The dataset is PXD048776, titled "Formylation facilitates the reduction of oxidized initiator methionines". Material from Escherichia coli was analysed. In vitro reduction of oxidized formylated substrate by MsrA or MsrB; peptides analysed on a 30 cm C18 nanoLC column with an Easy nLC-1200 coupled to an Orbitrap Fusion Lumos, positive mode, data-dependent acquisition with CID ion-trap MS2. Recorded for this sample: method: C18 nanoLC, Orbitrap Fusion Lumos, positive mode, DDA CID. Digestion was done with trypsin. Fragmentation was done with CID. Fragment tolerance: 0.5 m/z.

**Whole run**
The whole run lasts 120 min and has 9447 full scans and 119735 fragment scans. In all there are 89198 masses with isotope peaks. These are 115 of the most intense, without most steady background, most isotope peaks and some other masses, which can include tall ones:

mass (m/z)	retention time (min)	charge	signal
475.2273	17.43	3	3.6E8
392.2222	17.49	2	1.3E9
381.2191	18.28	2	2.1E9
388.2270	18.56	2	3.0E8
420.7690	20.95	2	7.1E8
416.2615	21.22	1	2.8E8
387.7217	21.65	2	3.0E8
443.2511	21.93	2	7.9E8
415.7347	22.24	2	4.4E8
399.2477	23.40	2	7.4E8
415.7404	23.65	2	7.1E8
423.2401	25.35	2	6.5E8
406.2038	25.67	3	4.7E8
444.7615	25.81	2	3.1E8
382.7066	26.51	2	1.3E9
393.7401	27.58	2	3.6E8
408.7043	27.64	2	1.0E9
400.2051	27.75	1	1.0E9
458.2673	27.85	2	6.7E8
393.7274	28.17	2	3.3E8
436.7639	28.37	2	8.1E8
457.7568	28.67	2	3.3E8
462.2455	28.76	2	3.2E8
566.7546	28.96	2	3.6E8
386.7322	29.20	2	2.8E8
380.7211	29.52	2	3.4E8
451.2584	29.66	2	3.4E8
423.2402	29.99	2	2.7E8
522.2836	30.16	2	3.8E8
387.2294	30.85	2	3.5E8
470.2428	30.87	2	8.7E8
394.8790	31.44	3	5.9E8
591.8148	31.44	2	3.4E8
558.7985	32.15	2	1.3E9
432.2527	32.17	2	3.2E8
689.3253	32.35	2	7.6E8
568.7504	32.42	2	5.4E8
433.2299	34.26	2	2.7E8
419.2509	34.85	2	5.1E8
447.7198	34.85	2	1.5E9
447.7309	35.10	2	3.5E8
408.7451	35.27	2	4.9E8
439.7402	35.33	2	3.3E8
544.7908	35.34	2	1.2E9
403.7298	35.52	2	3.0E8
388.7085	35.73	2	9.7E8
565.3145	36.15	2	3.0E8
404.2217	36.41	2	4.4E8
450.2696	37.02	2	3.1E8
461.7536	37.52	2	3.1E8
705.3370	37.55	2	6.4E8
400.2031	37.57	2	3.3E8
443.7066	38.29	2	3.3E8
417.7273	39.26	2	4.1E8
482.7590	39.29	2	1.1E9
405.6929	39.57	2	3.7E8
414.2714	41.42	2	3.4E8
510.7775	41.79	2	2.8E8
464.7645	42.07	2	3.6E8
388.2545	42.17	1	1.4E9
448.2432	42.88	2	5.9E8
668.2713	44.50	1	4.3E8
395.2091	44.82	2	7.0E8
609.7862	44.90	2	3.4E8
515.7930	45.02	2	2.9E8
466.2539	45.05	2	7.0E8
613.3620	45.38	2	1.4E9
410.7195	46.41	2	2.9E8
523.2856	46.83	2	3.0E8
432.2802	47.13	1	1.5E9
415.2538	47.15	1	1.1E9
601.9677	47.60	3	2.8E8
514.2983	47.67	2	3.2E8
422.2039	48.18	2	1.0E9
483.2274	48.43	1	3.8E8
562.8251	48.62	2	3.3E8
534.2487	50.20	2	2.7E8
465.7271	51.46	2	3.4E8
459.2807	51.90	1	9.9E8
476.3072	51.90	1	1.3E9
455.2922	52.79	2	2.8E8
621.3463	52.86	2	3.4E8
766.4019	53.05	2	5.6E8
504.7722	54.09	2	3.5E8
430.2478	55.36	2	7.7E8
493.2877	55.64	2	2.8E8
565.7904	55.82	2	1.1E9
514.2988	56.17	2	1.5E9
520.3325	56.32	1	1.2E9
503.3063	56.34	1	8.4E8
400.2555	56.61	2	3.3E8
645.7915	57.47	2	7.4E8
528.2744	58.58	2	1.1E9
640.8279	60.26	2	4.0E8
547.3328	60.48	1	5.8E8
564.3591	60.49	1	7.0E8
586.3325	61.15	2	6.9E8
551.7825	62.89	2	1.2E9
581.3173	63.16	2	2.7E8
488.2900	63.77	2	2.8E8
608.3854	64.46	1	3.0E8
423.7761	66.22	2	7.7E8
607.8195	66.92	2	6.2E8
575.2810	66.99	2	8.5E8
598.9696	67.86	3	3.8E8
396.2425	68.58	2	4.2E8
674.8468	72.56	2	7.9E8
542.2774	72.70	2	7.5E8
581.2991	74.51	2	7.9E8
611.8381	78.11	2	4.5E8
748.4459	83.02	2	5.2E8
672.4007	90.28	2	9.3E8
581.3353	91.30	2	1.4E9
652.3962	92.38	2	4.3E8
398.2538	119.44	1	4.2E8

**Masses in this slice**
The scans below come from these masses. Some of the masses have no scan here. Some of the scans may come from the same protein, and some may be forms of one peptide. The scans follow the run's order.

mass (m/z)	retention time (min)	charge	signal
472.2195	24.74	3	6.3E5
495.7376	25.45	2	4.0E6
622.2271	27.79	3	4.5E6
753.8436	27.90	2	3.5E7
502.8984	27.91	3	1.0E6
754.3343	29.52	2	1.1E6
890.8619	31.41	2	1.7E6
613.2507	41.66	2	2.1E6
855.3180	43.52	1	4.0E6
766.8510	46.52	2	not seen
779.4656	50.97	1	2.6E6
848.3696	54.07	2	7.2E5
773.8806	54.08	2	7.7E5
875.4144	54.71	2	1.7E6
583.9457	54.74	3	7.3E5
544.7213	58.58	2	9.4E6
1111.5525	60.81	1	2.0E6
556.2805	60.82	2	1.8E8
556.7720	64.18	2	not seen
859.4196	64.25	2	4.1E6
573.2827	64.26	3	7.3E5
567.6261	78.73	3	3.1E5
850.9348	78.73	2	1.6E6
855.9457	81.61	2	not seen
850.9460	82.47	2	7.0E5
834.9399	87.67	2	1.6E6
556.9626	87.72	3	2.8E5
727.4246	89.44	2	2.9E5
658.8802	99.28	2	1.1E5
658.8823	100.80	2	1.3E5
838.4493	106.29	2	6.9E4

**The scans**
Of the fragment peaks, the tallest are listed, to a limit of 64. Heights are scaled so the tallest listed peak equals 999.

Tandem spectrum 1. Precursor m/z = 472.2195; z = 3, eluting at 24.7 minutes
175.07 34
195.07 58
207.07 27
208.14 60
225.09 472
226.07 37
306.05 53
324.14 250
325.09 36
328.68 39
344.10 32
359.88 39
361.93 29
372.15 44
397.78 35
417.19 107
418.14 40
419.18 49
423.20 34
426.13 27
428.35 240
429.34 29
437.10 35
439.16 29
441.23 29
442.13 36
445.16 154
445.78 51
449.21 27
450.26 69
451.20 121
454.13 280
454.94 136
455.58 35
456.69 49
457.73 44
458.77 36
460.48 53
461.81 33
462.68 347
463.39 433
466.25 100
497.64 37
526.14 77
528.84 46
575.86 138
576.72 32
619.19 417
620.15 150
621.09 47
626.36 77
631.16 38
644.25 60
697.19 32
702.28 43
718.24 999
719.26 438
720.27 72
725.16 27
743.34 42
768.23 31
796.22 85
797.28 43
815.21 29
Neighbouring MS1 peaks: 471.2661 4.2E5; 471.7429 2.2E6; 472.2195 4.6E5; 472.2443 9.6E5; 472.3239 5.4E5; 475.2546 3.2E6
Best match: YTRPEM(+15.99)DM(+15.99)AIR
Probability correct: 90%
From: Probable phosphoribulokinase (prkB, P0AEX5)
Peak identities: 175.07 (y1); 768.23 (y6); 449.21 (y7++); 575.86 (y9++); 324.14 (b5++); 466.25 (precursor-H2O+++)

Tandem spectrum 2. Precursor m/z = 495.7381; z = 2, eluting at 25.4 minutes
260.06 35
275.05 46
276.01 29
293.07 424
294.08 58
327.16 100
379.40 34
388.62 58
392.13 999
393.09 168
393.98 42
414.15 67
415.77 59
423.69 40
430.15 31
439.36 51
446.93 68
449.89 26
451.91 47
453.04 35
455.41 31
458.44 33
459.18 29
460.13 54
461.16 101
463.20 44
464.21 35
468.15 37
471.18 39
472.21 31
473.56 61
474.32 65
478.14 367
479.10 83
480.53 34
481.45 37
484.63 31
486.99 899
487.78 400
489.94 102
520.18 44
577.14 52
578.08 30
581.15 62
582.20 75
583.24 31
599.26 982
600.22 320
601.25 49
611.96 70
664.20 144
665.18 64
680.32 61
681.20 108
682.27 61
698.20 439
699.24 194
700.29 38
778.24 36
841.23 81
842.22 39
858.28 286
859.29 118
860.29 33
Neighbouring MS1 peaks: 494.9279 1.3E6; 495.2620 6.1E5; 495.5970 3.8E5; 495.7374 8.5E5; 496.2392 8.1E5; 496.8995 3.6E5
Best match: VINSGQVC(+57.02)N
Probability correct: 99%
From: Lactaldehyde dehydrogenase (aldA, P25553)
Peak identities: 293.07 (y2); 392.13 (y3); 520.18 (y4); 577.14 (y5); 664.20 (y6); 778.24 (y7); 327.16 (b3); 414.15 (b4); 471.18 (b5); 599.26 (b6); 698.20 (b7); 858.28 (b8); 275.05 (y2-H2O); 581.15 (b6-H2O); 582.20 (b6-NH3); 680.32 (b7-H2O); 681.20 (b7-NH3); 841.23 (b8-NH3); 486.99 (precursor-H2O++); 393.09 (y3 iso1); 583.24 (b6-NH3 iso1); 600.22 (b6 iso1); 665.18 (y6 iso1); 682.27 (b7-NH3 iso1); 699.24 (b7 iso1); 842.22 (b8-NH3 iso1); 859.29 (b8 iso1)

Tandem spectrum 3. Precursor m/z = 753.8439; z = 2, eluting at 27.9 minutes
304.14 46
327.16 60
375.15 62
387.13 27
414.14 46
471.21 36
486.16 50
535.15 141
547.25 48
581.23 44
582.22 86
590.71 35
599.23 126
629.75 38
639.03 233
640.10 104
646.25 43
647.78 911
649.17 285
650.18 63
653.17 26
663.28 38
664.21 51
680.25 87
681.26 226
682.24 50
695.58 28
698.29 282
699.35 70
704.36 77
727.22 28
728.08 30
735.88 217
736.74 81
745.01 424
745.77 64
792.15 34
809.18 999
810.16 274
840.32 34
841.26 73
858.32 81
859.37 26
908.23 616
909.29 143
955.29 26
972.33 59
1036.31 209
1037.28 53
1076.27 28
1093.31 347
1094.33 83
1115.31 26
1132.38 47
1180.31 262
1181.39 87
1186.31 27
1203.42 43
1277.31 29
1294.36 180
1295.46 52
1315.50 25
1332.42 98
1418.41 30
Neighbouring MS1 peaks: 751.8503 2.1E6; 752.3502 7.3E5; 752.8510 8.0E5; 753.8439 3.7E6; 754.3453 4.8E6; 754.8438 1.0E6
Relative to scan 2, the neutral mass is about 516.21 Da heavier. Shared peaks include that scan's b3, b4, b5, b6, b7 and b8. Shifted by that mass: that scan's y2 to 809.18 (y6 here), y3 to 908.23 (y7 here), y4 to 1036.31 (y8 here), y5 to 1093.31 (y9 here), y6 to 1180.31 (y10 here).
Best match: VINSGQVC(+57.02)NC(+57.02)AER
Probability correct: 99%
From: Lactaldehyde dehydrogenase (aldA, P25553)
Peak identities: 304.14 (y2); 375.15 (y3); 535.15 (y4); 649.17 (y5); 809.18 (y6); 908.23 (y7); 1036.31 (y8); 1093.31 (y9); 547.25 (y9++); 1180.31 (y10); 590.71 (y10++); 1294.36 (y11); 647.78 (y11++); 704.36 (y12++); 327.16 (b3); 414.14 (b4); 471.21 (b5); 599.23 (b6); 698.29 (b7); 858.32 (b8); 972.33 (b9); 1132.38 (b10); 1203.42 (b11); 1332.42 (b12); 792.15 (y6-NH3); 1076.27 (y9-NH3); 1277.31 (y11-NH3); 581.23 (b6-H2O); 582.22 (b6-NH3); 680.25 (b7-H2O); 681.26 (b7-NH3); 840.32 (b8-H2O); 841.26 (b8-NH3); 955.29 (b9-NH3); 1115.31 (b10-NH3); 1186.31 (b11-NH3); 1315.50 (b12-NH3); 745.01 (precursor-H2O++); 650.18 (y5 iso1); 682.24 (b7-NH3 iso1); 699.35 (b7 iso1); 810.16 (y6 iso1); 859.37 (b8 iso1); 909.29 (y7 iso1); 1037.28 (y8 iso1); 1094.33 (y9 iso1); 1181.39 (y10 iso1); 1295.46 (y11 iso1)

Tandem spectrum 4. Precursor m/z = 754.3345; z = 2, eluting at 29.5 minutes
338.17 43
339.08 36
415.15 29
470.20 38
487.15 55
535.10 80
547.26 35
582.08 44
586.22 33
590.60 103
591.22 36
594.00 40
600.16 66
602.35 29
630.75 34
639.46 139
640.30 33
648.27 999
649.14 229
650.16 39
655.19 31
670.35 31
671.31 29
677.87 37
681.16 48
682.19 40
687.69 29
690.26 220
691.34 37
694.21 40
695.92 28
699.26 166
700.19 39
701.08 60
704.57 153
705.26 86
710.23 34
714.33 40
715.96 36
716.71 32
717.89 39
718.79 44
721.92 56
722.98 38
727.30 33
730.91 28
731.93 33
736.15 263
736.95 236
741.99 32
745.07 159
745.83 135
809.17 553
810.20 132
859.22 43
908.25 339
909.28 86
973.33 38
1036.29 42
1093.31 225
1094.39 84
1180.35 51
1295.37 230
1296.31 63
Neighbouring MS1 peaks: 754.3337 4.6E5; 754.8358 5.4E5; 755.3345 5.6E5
Relative to scan 3, the neutral mass is about 0.98 Da heavier. The peaks in common include that scan's y7, y8, y9, y9++, y10, y10++, y11++ and y12++.
Best match: VIN(+0.98)SGQVC(+57.02)NC(+57.02)AER
Probability correct: 98%
From: Lactaldehyde dehydrogenase (aldA, P25553)
Peak identities: 535.10 (y4); 649.14 (y5); 809.17 (y6); 908.25 (y7); 1036.29 (y8); 1093.31 (y9); 547.26 (y9++); 1180.35 (y10); 590.60 (y10++); 1295.37 (y11); 648.27 (y11++); 704.57 (y12++); 415.15 (b4); 600.16 (b6); 699.26 (b7); 859.22 (b8); 973.33 (b9); 681.16 (b7-H2O); 745.07 (precursor-H2O++); 650.16 (y5 iso1); 700.19 (b7 iso1); 810.20 (y6 iso1); 909.28 (y7 iso1); 1094.39 (y9 iso1); 1296.31 (y11 iso1)

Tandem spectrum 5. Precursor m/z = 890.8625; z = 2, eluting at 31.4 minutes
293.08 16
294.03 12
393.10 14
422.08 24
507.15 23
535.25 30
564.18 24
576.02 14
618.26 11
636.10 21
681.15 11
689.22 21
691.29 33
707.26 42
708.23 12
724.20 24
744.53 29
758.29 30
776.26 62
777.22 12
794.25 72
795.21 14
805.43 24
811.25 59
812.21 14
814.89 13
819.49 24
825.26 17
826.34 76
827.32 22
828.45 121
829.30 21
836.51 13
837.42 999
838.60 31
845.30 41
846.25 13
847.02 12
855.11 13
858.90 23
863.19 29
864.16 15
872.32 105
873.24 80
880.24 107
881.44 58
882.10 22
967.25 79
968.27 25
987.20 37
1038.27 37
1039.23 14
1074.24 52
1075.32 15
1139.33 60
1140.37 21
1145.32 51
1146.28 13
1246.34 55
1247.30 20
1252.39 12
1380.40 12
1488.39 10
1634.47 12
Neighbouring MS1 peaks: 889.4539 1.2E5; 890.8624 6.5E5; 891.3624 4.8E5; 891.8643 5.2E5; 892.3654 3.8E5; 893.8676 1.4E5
Best match: YEEITASC(+57.02)SC(+57.02)GNVM(+31.99)K
Probability correct: 70%
From: Large ribosomal subunit protein bL31 (rpmE, P0A7N0), if the peptide is right
Peak identities: 987.20 (y8); 1074.24 (y9); 1145.32 (y10); 1246.34 (y11); 422.08 (b3); 535.25 (b4); 636.10 (b5); 707.26 (b6); 794.25 (b7); 1634.47 (b14); 564.18 (y10-H2O++); 689.22 (b6-H2O); 776.26 (b7-H2O); 507.15 (a4); 708.23 (b6 iso1); 795.21 (b7 iso1); 1075.32 (y9 iso1); 1146.28 (y10 iso1); 1247.30 (y11 iso1)

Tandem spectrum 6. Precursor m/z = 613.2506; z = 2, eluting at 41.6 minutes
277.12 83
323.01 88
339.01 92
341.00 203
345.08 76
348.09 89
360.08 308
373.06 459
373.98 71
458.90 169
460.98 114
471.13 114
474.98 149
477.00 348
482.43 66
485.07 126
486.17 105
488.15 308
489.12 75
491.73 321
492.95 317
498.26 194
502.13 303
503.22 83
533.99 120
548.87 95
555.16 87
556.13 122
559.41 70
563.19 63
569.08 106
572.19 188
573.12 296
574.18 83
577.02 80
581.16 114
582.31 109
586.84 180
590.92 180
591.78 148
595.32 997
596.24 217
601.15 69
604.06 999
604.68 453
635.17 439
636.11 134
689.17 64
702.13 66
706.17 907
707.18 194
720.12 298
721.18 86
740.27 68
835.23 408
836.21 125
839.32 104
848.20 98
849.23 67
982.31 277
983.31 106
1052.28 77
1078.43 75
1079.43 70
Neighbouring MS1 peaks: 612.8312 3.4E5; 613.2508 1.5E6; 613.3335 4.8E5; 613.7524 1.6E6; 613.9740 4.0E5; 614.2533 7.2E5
Best match: ENFEAM(+15.99)QGFH
Probability correct: 99%
From: Lactaldehyde dehydrogenase (aldA, P25553)
Peak identities: 360.08 (y3); 488.15 (y4); 635.17 (y5); 706.17 (y6); 835.23 (y7); 982.31 (y8); 491.73 (y8++); 548.87 (y9++); 471.13 (y4-NH3); 689.17 (y6-NH3); 1078.43 (y9-H2O); 373.06 (b3-H2O); 502.13 (b4-H2O); 573.12 (b5-H2O); 720.12 (b6-H2O); 848.20 (b7-H2O); 1052.28 (b9-H2O); 563.19 (a5); 604.06 (precursor-H2O++); 489.12 (y4 iso1); 503.22 (b4-H2O iso1); 574.18 (b5-H2O iso1); 636.11 (y5 iso1); 707.18 (y6 iso1); 836.21 (y7 iso1); 983.31 (y8 iso1)

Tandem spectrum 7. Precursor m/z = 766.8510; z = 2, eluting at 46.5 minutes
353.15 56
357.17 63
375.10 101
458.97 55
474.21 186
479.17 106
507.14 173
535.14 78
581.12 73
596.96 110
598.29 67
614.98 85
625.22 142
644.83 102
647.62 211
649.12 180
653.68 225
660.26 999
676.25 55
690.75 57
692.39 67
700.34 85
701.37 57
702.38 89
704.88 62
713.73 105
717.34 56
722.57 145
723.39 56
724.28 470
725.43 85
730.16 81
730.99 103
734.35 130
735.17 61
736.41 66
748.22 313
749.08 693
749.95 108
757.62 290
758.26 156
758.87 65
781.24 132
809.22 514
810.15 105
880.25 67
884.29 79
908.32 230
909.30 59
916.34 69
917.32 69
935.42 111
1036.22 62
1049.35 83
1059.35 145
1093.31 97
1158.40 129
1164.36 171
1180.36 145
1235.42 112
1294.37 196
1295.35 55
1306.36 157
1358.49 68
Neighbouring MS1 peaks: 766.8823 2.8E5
Against scan 3, this peptide measures about 26.01 Da heavier. The peaks in common include scan 3's y5, y6, y7, y8, y9, y10, y11 and y11++. Shifted by that mass: that scan's b3 to 353.15, b6 to 625.22, b7 to 724.28, b8 to 884.29, b10 to 1158.40.
Best match: (+26.02)-VINSGQVC(+57.02)NC(+57.02)AER
Probability correct: 85%
From: Lactaldehyde dehydrogenase (aldA, P25553)
Peak identities: 375.10 (y3); 535.14 (y4); 649.12 (y5); 809.22 (y6); 908.32 (y7); 1036.22 (y8); 1093.31 (y9); 1180.36 (y10); 1294.37 (y11); 647.62 (y11++); 353.15 (b3); 625.22 (b6); 724.28 (b7); 884.29 (b8); 1158.40 (b10); 1358.49 (b12); 357.17 (y3-H2O); 479.17 (b5-H2O); 757.62 (precursor-H2O++); 725.43 (b7 iso1); 810.15 (y6 iso1); 909.30 (y7 iso1); 1295.35 (y11 iso1)

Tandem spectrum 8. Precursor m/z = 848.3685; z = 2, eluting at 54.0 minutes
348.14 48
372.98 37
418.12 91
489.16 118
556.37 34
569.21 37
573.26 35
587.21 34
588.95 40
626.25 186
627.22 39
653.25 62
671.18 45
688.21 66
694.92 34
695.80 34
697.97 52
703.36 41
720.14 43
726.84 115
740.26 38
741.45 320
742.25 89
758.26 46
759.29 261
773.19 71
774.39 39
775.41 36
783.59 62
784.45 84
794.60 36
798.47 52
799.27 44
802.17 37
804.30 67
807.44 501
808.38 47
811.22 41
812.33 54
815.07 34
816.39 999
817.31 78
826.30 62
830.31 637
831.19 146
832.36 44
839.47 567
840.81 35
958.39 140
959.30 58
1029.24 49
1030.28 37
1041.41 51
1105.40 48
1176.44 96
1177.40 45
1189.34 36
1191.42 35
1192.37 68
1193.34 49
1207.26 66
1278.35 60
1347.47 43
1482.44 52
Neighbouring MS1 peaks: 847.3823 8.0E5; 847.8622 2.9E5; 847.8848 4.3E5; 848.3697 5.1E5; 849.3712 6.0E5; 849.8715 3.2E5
Compared with scan 6, this peptide measures about 470.24 Da heavier. Shifted by that mass, divided by the ion's charge: that scan's y3 to 830.31 (y7 here), y4 to 958.39 (y8 here), y5 to 1105.40 (y9 here), y6 to 1176.44 (y10 here), y8++ to 726.84 (y12++ here).
Best match: ENFEAM(+15.99)QGFHAGWR
Probability correct: 99%
From: Lactaldehyde dehydrogenase (aldA, P25553)
Peak identities: 418.12 (y3); 489.16 (y4); 626.25 (y5); 773.19 (y6); 830.31 (y7); 958.39 (y8); 1105.40 (y9); 1176.44 (y10); 653.25 (y11++); 726.84 (y12++); 1207.26 (b10); 1278.35 (b11); 812.33 (y7-H2O); 372.98 (b3-H2O); 573.26 (b5-H2O); 720.14 (b6-H2O); 1189.34 (b10-H2O); 839.47 (precursor-H2O++); 627.22 (y5 iso1); 774.39 (y6 iso1); 831.19 (y7 iso1); 959.30 (y8 iso1); 1177.40 (y10 iso1)

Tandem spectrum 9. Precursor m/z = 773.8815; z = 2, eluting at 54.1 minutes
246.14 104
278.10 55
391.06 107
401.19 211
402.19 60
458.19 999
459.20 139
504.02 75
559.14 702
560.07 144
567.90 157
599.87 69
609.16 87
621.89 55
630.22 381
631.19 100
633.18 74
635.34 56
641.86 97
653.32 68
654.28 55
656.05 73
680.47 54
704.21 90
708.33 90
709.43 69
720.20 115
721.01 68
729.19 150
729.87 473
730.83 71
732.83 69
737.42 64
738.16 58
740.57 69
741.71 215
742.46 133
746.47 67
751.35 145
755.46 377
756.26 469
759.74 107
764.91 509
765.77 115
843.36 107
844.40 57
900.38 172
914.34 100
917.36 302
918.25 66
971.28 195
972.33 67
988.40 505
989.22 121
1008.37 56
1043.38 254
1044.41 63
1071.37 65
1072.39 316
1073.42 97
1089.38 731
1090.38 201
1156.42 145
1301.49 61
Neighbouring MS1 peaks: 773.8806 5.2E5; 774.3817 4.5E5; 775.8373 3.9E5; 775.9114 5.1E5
Best match: M(+31.99)NIIEANVATPDAR
Probability correct: 70%
From: 6,7-dimethyl-8-ribityllumazine synthase (ribH, P61717), if the peptide is right
Peak identities: 246.14 (y2); 458.19 (y4); 559.14 (y5); 630.22 (y6); 729.19 (y7); 843.36 (y8); 914.34 (y9); 1043.38 (y10); 1156.42 (y11); 635.34 (y12++); 278.10 (b2); 391.06 (b3); 504.02 (b4); 633.18 (b5); 704.21 (b6); 917.36 (b8); 988.40 (b9); 1089.38 (b10); 1301.49 (b12); 900.38 (b8-NH3); 971.28 (b9-NH3); 1071.37 (b10-H2O); 1072.39 (b10-NH3); 764.91 (precursor-H2O++); 459.20 (y4 iso1); 560.07 (y5 iso1); 631.19 (y6 iso1); 844.40 (y8 iso1); 918.25 (b8 iso1); 972.33 (b9-NH3 iso1); 989.22 (b9 iso1); 1044.41 (y10 iso1); 1073.42 (b10-NH3 iso1); 1090.38 (b10 iso1)

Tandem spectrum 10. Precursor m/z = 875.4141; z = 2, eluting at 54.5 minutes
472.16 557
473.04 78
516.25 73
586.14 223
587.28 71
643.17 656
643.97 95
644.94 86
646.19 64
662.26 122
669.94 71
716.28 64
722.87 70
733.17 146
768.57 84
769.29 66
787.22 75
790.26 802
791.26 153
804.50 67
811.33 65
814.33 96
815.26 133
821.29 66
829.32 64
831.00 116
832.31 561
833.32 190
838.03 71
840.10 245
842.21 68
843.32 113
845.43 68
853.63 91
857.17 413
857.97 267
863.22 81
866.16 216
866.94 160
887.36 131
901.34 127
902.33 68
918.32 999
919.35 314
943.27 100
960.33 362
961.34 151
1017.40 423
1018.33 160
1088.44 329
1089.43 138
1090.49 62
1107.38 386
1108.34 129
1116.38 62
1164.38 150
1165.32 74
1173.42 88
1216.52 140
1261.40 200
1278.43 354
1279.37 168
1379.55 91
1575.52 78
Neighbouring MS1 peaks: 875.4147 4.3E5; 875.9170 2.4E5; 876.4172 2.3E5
Best match: LGEAM(+31.99)QAVQFGNPAER
Probability correct: 85%
From: Lactaldehyde dehydrogenase (aldA, P25553)
Peak identities: 472.16 (y4); 586.14 (y5); 643.17 (y6); 790.26 (y7); 918.32 (y8); 1017.40 (y9); 1088.44 (y10); 1216.52 (y11); 1379.55 (y12); 662.26 (b6); 733.17 (b7); 832.31 (b8); 960.33 (b9); 1107.38 (b10); 1164.38 (b11); 1278.43 (b12); 1575.52 (b15); 901.34 (y8-NH3); 716.28 (b7-NH3); 814.33 (b8-H2O); 815.26 (b8-NH3); 943.27 (b9-NH3); 1261.40 (b12-NH3); 866.16 (precursor-H2O++); 473.04 (y4 iso1); 587.28 (y5 iso1); 791.26 (y7 iso1); 833.32 (b8 iso1); 902.33 (y8-NH3 iso1); 919.35 (y8 iso1); 961.34 (b9 iso1); 1018.33 (y9 iso1); 1108.34 (b10 iso1); 1165.32 (b11 iso1); 1279.37 (b12 iso1)

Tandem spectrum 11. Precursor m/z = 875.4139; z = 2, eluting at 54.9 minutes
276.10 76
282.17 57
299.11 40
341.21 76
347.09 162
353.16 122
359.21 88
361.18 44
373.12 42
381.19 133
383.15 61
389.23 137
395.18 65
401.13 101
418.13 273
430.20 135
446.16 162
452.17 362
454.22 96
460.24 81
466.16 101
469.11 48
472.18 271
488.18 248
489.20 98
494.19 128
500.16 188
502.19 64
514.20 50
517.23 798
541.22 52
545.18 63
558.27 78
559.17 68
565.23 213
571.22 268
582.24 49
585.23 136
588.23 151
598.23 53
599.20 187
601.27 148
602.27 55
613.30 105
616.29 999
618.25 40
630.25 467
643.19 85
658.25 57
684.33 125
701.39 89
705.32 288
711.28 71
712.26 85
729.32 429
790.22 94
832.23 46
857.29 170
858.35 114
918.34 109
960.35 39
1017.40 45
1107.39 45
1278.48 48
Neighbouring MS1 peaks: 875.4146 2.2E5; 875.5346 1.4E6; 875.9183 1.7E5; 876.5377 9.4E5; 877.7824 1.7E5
Best match: not identified

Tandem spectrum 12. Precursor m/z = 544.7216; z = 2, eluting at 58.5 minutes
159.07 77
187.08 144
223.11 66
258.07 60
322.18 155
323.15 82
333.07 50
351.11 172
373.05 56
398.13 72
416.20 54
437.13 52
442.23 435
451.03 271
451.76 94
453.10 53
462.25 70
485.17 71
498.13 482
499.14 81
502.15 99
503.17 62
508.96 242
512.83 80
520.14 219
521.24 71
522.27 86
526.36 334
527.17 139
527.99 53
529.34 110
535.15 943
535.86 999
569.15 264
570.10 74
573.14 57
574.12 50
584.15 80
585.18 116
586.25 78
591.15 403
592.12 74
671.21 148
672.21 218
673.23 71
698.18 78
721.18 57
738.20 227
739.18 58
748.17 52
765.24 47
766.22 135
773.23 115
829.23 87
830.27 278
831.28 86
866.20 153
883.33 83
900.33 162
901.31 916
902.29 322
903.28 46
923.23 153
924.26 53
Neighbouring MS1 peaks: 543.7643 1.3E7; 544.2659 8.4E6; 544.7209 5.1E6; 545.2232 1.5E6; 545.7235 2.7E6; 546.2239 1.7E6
Compared with scan 6, this peptide measures about 137.06 Da lighter. Moved by the same mass: scan 6's y3 to 223.11 (y2 here), y4 to 351.11 (y3 here), y5 to 498.13 (y4 here), y6 to 569.15 (y5 here), y7 to 698.18 (y6 here).
Best match: ENFEAM(+15.99)QGF
Probability correct: 99%
From: Lactaldehyde dehydrogenase (aldA, P25553)
Peak identities: 223.11 (y2); 351.11 (y3); 498.13 (y4); 569.15 (y5); 698.18 (y6); 520.14 (b4); 591.15 (b5); 738.20 (b6); 866.20 (b7); 923.23 (b8); 333.07 (y3-H2O); 373.05 (b3-H2O); 502.15 (b4-H2O); 573.14 (b5-H2O); 721.18 (b6-NH3); 535.86 (precursor-H2O++); 499.14 (y4 iso1); 521.24 (b4 iso1); 570.10 (y5 iso1); 592.12 (b5 iso1); 739.18 (b6 iso1); 924.26 (b8 iso1)

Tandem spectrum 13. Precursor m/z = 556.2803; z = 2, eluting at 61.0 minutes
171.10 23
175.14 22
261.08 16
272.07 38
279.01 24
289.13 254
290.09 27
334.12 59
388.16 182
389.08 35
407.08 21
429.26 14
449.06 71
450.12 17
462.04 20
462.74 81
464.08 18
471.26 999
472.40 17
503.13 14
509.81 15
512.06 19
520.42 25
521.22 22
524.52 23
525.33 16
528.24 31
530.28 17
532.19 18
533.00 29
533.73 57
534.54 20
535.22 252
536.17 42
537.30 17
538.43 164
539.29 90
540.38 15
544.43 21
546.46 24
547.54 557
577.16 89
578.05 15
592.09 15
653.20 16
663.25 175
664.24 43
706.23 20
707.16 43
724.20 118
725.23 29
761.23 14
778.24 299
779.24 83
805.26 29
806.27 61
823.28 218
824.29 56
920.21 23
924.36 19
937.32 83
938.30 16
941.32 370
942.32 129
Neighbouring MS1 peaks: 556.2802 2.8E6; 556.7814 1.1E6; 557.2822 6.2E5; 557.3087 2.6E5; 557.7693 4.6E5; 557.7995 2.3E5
Best match: GIYDQFVNR
Probability correct: 99%
From: Lactaldehyde dehydrogenase (aldA, P25553)
Peak identities: 175.14 (y1); 289.13 (y2); 388.16 (y3); 535.22 (y4); 663.25 (y5); 778.24 (y6); 941.32 (y7); 471.26 (y7++); 171.10 (b2); 334.12 (b3); 449.06 (b4); 577.16 (b5); 724.20 (b6); 823.28 (b7); 937.32 (b8); 272.07 (y2-NH3); 707.16 (b6-NH3); 805.26 (b7-H2O); 806.27 (b7-NH3); 547.54 (precursor-H2O++); 389.08 (y3 iso1); 450.12 (b4 iso1); 536.17 (y4 iso1); 578.05 (b5 iso1); 664.24 (y5 iso1); 725.23 (b6 iso1); 779.24 (y6 iso1); 824.29 (b7 iso1); 938.30 (b8 iso1); 942.32 (y7 iso1)

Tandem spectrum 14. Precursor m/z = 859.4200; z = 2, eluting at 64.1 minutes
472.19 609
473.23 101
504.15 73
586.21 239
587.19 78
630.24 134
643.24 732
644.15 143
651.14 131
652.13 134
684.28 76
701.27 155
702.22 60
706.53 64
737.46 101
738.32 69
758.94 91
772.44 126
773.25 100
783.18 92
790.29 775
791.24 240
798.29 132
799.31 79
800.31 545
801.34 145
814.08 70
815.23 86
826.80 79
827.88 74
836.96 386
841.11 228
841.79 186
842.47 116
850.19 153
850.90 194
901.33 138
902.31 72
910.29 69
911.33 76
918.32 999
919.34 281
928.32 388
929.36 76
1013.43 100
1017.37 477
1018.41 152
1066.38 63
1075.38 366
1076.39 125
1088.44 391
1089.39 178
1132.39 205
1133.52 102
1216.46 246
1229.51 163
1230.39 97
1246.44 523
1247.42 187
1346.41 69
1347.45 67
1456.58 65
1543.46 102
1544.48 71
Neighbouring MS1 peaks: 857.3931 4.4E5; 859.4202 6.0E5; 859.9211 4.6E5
Against scan 10, the neutral mass is about 31.99 Da lighter. Recurring here: that scan's y4, y5, y6, y7, y8, y9, y10 and y11. Shifted by that mass: scan 10's b6 to 630.24, b7 to 701.27, b8 to 800.31, b9 to 928.32, b10 to 1075.38.
Best match: LGEAMQAVQFGNPAER
Probability correct: 99%
From: Lactaldehyde dehydrogenase (aldA, P25553)
Peak identities: 472.19 (y4); 586.21 (y5); 643.24 (y6); 790.29 (y7); 918.32 (y8); 1017.37 (y9); 1088.44 (y10); 1216.46 (y11); 630.24 (b6); 701.27 (b7); 800.31 (b8); 928.32 (b9); 1075.38 (b10); 1132.39 (b11); 1246.44 (b12); 1543.46 (b15); 901.33 (y8-NH3); 684.28 (b7-NH3); 783.18 (b8-NH3); 910.29 (b9-H2O); 911.33 (b9-NH3); 1229.51 (b12-NH3); 850.19 (precursor-H2O++); 473.23 (y4 iso1); 587.19 (y5 iso1); 644.15 (y6 iso1); 702.22 (b7 iso1); 791.24 (y7 iso1); 801.34 (b8 iso1); 902.31 (y8-NH3 iso1); 919.34 (y8 iso1); 929.36 (b9 iso1); 1018.41 (y9 iso1); 1076.39 (b10 iso1); 1089.39 (y10 iso1); 1133.52 (b11 iso1); 1230.39 (b12-NH3 iso1); 1247.42 (b12 iso1); 1544.48 (b15 iso1)

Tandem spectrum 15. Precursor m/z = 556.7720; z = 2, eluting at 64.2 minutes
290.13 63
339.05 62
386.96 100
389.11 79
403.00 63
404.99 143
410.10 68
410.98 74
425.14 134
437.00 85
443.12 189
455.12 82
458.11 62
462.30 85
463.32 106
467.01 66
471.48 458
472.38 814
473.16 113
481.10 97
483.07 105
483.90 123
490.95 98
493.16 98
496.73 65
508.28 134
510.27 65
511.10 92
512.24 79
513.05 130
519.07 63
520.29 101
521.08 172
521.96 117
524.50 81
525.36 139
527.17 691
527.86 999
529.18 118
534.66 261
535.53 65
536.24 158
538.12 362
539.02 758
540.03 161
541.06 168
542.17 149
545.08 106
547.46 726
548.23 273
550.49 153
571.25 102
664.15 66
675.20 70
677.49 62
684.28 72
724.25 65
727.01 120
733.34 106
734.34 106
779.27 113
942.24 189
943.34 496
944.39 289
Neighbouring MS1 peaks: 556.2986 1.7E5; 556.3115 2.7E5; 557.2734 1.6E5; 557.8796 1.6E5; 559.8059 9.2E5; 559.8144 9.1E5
Best match: GIYDQFVN(+0.98)R
Probability correct: 99%
From: Lactaldehyde dehydrogenase (aldA, P25553)
Peak identities: 290.13 (y2); 389.11 (y3); 536.24 (y4); 664.15 (y5); 779.27 (y6); 942.24 (y7); 724.25 (b6); 547.46 (precursor-H2O++)

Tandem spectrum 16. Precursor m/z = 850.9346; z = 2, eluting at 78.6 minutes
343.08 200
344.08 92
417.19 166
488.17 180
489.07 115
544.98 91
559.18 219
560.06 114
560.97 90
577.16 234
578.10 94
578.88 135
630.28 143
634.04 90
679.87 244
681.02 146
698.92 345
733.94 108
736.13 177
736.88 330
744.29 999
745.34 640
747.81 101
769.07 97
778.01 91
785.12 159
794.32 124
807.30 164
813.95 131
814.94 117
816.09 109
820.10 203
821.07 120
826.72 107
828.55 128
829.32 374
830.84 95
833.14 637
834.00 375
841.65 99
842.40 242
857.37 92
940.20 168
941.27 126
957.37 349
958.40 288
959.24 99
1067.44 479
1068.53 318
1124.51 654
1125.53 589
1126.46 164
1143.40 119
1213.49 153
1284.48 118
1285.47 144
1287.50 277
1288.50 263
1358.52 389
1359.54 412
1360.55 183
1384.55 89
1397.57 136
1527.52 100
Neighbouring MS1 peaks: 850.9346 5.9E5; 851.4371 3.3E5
Best match: NDIAM(+31.99)GPLINAAALER
Probability correct: 90%
From: Lactaldehyde dehydrogenase (aldA, P25553)
Peak identities: 417.19 (y3); 488.17 (y4); 559.18 (y5); 630.28 (y6); 744.29 (y7); 857.37 (y8); 1067.44 (y10); 1124.51 (y11); 1287.50 (y12); 1358.52 (y13); 679.87 (y13++); 736.88 (y14++); 343.08 (b3); 577.16 (b5); 634.04 (b6); 957.37 (b9); 1213.49 (b12); 1284.48 (b13); 1397.57 (b14); 578.10 (b5 iso1); 1068.53 (y10 iso1); 1125.53 (y11 iso1); 1288.50 (y12 iso1); 1359.54 (y13 iso1)

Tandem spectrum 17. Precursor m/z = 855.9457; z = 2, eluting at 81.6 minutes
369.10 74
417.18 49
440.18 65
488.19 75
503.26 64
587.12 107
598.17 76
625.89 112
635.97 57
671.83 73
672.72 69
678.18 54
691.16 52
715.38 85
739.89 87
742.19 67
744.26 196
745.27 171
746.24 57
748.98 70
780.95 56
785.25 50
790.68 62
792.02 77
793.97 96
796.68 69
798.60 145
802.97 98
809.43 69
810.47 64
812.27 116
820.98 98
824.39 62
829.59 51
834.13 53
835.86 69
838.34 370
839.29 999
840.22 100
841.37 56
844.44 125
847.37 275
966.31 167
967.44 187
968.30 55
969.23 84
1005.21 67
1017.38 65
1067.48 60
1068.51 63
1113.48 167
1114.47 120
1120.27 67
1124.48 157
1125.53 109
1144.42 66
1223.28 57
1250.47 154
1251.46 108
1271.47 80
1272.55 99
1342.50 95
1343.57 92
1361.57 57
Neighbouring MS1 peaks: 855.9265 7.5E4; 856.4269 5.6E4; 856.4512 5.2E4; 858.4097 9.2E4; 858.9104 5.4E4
Best match: (+26.02)-NDIAM(+15.99)GPLINAAALER
Probability correct: 40%
From: Lactaldehyde dehydrogenase (aldA, P25553), if the peptide is right
Peak identities: 417.18 (y3); 488.19 (y4); 744.26 (y7); 1067.48 (y10); 1124.48 (y11); 1271.47 (y12); 1342.50 (y13); 671.83 (y13++); 369.10 (b3); 440.18 (b4); 587.12 (b5); 967.44 (b9); 968.30 (b9 iso1); 1125.53 (y11 iso1); 1343.57 (y13 iso1)

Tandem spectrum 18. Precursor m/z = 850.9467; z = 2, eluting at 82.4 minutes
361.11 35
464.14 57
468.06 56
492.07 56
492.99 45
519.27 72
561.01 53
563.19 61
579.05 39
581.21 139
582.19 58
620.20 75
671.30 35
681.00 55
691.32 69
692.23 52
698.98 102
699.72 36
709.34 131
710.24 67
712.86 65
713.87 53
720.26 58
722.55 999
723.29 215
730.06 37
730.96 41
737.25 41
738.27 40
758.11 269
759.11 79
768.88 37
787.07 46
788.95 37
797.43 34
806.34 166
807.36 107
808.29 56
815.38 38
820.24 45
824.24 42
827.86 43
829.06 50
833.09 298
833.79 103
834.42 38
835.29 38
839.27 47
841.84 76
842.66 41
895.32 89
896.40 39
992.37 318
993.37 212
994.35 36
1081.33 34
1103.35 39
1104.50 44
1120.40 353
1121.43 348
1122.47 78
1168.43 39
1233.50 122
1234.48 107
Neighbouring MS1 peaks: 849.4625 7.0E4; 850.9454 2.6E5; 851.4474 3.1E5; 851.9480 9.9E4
Best match: ADAPLIQWDATSATLK
Probability correct: 99%
From: Cytidine deaminase (cdd, P0ABF6)
Peak identities: 361.11 (y3); 519.27 (y5); 620.20 (y6); 806.34 (y8); 992.37 (y9); 1120.40 (y10); 1233.50 (y11); 722.55 (y13++); 758.11 (y14++); 815.38 (y15++); 468.06 (b5); 581.21 (b6); 709.34 (b7); 895.32 (b8); 1081.33 (b10); 563.19 (b6-H2O); 841.84 (precursor-H2O++); 582.19 (b6 iso1); 710.24 (b7 iso1); 807.36 (y8 iso1); 896.40 (b8 iso1); 1234.48 (y11 iso1)

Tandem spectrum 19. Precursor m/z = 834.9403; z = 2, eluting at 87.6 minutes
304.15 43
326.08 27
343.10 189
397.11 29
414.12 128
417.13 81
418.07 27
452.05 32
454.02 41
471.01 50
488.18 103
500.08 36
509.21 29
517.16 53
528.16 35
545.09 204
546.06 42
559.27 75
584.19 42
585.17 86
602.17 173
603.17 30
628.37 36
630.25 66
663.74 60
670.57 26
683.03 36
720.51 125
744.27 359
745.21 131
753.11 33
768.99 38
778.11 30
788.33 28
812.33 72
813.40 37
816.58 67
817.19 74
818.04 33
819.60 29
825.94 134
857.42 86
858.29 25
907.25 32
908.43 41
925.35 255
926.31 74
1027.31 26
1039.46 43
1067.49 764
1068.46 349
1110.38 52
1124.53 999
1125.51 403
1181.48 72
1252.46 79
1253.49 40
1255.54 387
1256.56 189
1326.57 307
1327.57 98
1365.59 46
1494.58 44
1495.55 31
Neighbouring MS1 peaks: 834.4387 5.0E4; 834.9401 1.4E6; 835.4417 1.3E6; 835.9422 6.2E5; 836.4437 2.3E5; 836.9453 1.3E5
Relative to scan 16, the neutral mass is about 31.99 Da lighter. Shared peaks include that scan's y3, y4, y5, y6, y7, y8, y10 and y11. Shifted by that mass: that scan's b5 to 545.09, b6 to 602.17, b9 to 925.35, b12 to 1181.48, b13 to 1252.46.
Best match: NDIAMGPLINAAALER
Probability correct: 99%
From: Lactaldehyde dehydrogenase (aldA, P25553)
Peak identities: 304.15 (y2); 417.13 (y3); 488.18 (y4); 559.27 (y5); 630.25 (y6); 744.27 (y7); 857.42 (y8); 1067.49 (y10); 1124.53 (y11); 1255.54 (y12); 628.37 (y12++); 1326.57 (y13); 663.74 (y13++); 720.51 (y14++); 343.10 (b3); 414.12 (b4); 545.09 (b5); 602.17 (b6); 812.33 (b8); 925.35 (b9); 1039.46 (b10); 1110.38 (b11); 1181.48 (b12); 1252.46 (b13); 1365.59 (b14); 1494.58 (b15); 326.08 (b3-NH3); 397.11 (b4-NH3); 528.16 (b5-NH3); 584.19 (b6-H2O); 585.17 (b6-NH3); 908.43 (b9-NH3); 517.16 (a5); 825.94 (precursor-H2O++); 418.07 (y3 iso1); 546.06 (b5 iso1); 603.17 (b6 iso1); 745.21 (y7 iso1); 813.40 (b8 iso1); 858.29 (y8 iso1); 926.31 (b9 iso1); 1068.46 (y10 iso1); 1125.51 (y11 iso1); 1253.49 (b13 iso1); 1256.56 (y12 iso1); 1327.57 (y13 iso1); 1495.55 (b15 iso1)

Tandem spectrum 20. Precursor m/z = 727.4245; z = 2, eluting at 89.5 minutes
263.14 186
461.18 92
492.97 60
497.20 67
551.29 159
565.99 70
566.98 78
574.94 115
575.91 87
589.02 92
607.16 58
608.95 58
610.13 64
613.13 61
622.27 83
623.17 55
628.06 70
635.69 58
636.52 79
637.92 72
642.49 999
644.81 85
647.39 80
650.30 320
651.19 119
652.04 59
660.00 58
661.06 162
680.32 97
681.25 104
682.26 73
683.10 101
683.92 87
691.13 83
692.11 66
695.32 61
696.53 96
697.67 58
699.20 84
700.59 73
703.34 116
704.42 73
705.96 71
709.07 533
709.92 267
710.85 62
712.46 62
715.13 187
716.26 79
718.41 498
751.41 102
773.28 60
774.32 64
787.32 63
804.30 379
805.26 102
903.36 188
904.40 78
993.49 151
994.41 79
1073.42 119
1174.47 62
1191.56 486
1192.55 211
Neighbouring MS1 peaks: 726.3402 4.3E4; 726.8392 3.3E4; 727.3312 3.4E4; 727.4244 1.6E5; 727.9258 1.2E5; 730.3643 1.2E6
Best match: GLPLGLVTNKPTPF
Probability correct: 99%
From: Phosphoglycolate phosphatase (gph, P58422)
Peak identities: 263.14 (y2); 461.18 (y4); 703.34 (y6); 804.30 (y7); 903.36 (y8); 1073.42 (y10); 642.49 (y12++); 551.29 (b6); 650.30 (b7); 751.41 (b8); 993.49 (b10); 1191.56 (b12); 644.81 (b13++); 787.32 (y7-NH3); 622.27 (a7); 718.41 (precursor-H2O++); 651.19 (b7 iso1); 805.26 (y7 iso1); 904.40 (y8 iso1); 994.41 (b10 iso1); 1192.55 (b12 iso1)

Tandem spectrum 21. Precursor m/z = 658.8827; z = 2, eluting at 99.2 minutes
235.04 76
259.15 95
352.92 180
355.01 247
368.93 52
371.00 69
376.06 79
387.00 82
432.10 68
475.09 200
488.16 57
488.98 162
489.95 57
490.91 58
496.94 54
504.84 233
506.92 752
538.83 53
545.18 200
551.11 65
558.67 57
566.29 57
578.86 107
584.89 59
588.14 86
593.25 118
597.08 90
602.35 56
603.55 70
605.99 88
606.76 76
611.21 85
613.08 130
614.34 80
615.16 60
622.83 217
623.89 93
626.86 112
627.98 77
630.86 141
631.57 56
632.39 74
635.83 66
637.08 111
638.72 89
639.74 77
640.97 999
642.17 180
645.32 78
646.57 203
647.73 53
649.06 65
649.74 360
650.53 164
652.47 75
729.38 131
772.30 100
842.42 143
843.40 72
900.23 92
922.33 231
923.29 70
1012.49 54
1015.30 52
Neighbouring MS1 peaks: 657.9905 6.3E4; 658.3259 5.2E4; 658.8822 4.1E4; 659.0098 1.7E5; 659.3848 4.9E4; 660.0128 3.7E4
Best match: (+26.02)-YDAVIALGTVIR
Probability correct: 85%
From: 6,7-dimethyl-8-ribityllumazine synthase (ribH, P61717)
Peak identities: 488.16 (y4); 545.18 (y5); 729.38 (y7); 842.42 (y8); 506.92 (y10++); 376.06 (b3); 475.09 (b4); 588.14 (b5); 772.30 (b7); 649.74 (precursor-H2O++); 843.40 (y8 iso1)

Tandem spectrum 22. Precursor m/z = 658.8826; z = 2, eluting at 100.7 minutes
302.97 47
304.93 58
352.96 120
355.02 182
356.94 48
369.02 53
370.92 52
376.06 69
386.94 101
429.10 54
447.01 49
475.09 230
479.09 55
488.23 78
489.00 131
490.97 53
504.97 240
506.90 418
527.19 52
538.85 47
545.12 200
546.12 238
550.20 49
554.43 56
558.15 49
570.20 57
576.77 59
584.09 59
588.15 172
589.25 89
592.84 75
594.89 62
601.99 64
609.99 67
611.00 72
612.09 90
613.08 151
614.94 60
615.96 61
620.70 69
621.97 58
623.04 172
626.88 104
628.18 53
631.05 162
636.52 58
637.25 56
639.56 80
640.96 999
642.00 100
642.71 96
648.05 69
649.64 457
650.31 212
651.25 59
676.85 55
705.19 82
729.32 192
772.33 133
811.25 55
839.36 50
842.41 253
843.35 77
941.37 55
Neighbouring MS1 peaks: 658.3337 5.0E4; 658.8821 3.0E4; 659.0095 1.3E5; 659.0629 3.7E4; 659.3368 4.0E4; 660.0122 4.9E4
Same precursor as scan 21, but 2 min later. Recurring here: scan 21's b4, b5, b7, y4, y5, y7, y8 and y10++.
Best match: (+26.02)-YDAVIALGTVIR
Probability correct: 80%
From: 6,7-dimethyl-8-ribityllumazine synthase (ribH, P61717), if the peptide is right
Peak identities: 488.23 (y4); 545.12 (y5); 729.32 (y7); 842.41 (y8); 506.90 (y10++); 304.93 (b2); 376.06 (b3); 475.09 (b4); 588.15 (b5); 772.33 (b7); 527.19 (y5-H2O); 570.20 (b5-H2O); 811.25 (b8-H2O); 447.01 (a4); 649.64 (precursor-H2O++); 589.25 (b5 iso1); 843.35 (y8 iso1)

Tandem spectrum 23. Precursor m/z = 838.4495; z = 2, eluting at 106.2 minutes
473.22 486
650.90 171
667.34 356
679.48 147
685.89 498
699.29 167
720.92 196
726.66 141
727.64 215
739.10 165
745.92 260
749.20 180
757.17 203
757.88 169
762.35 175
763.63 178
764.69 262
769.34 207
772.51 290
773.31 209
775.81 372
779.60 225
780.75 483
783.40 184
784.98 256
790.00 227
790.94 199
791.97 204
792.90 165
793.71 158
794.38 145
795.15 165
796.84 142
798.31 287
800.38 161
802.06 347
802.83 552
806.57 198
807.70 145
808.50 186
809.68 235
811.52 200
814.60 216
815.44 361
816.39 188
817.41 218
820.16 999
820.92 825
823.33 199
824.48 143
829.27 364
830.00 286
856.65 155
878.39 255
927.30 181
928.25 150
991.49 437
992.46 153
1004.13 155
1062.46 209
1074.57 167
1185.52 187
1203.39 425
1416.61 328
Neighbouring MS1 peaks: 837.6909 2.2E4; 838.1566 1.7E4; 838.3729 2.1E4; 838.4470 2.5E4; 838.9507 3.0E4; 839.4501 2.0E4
Best match: GAEAALTALEM(+31.99)INVLK
Probability correct: 40%
From: 6,7-dimethyl-8-ribityllumazine synthase (ribH, P61717), if the peptide is right
Peak identities: 473.22 (y4); 749.20 (y6); 878.39 (y7); 991.49 (y8); 1062.46 (y9); 798.31 (b9); 927.30 (b10); 1203.39 (b12); 1416.61 (b14); 667.34 (b8-H2O); 1185.52 (b12-H2O); 829.27 (precursor-H2O++); 992.46 (y8 iso1)

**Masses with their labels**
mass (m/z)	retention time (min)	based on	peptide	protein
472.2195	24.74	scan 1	YTRPEM(+15.99)DM(+15.99)AIR	prkB
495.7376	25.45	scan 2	VINSGQVC(+57.02)N	aldA
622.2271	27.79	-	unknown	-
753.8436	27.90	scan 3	VINSGQVC(+57.02)NC(+57.02)AER	aldA
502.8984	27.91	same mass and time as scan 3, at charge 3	VINSGQVC(+57.02)NC(+57.02)AER	aldA
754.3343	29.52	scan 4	VIN(+0.98)SGQVC(+57.02)NC(+57.02)AER	aldA
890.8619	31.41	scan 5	YEEITASC(+57.02)SC(+57.02)GNVM(+31.99)K (uncertain)	rpmE, if the peptide is right
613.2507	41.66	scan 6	ENFEAM(+15.99)QGFH	aldA
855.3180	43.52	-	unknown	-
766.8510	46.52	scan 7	(+26.02)-VINSGQVC(+57.02)NC(+57.02)AER	aldA
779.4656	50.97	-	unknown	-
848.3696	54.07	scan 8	ENFEAM(+15.99)QGFHAGWR	aldA
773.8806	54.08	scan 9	M(+31.99)NIIEANVATPDAR (uncertain)	ribH, if the peptide is right
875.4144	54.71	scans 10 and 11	LGEAM(+31.99)QAVQFGNPAER	aldA
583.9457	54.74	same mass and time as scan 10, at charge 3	LGEAM(+31.99)QAVQFGNPAER	aldA
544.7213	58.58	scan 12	ENFEAM(+15.99)QGF	aldA
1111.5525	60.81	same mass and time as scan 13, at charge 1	GIYDQFVNR	aldA
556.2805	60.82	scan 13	GIYDQFVNR	aldA
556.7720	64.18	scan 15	GIYDQFVN(+0.98)R	aldA
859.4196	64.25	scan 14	LGEAMQAVQFGNPAER	aldA
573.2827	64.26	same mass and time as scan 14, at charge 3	LGEAMQAVQFGNPAER	aldA
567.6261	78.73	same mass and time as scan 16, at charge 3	NDIAM(+31.99)GPLINAAALER	aldA
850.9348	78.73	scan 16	NDIAM(+31.99)GPLINAAALER	aldA
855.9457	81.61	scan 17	(+26.02)-NDIAM(+15.99)GPLINAAALER (only a guess)	aldA, if the peptide is right
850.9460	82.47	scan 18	ADAPLIQWDATSATLK	cdd
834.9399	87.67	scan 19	NDIAMGPLINAAALER	aldA
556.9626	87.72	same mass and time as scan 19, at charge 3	NDIAMGPLINAAALER	aldA
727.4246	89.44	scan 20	GLPLGLVTNKPTPF	gph
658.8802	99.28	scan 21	(+26.02)-YDAVIALGTVIR	ribH
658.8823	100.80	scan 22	(+26.02)-YDAVIALGTVIR (uncertain)	ribH, if the peptide is right
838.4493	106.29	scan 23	GAEAALTALEM(+31.99)INVLK (only a guess)	ribH, if the peptide is right

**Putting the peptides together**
- Scans 2, 3, 4, 6, 7, 8, 10, 12, 13, 14, 15, 16 and 19: 8 peptides of Lactaldehyde dehydrogenase (aldA, P25553). These scans cover residues 278-290, 296-336 and 440-453 of its 479 residues. Scan 17 may belong here too.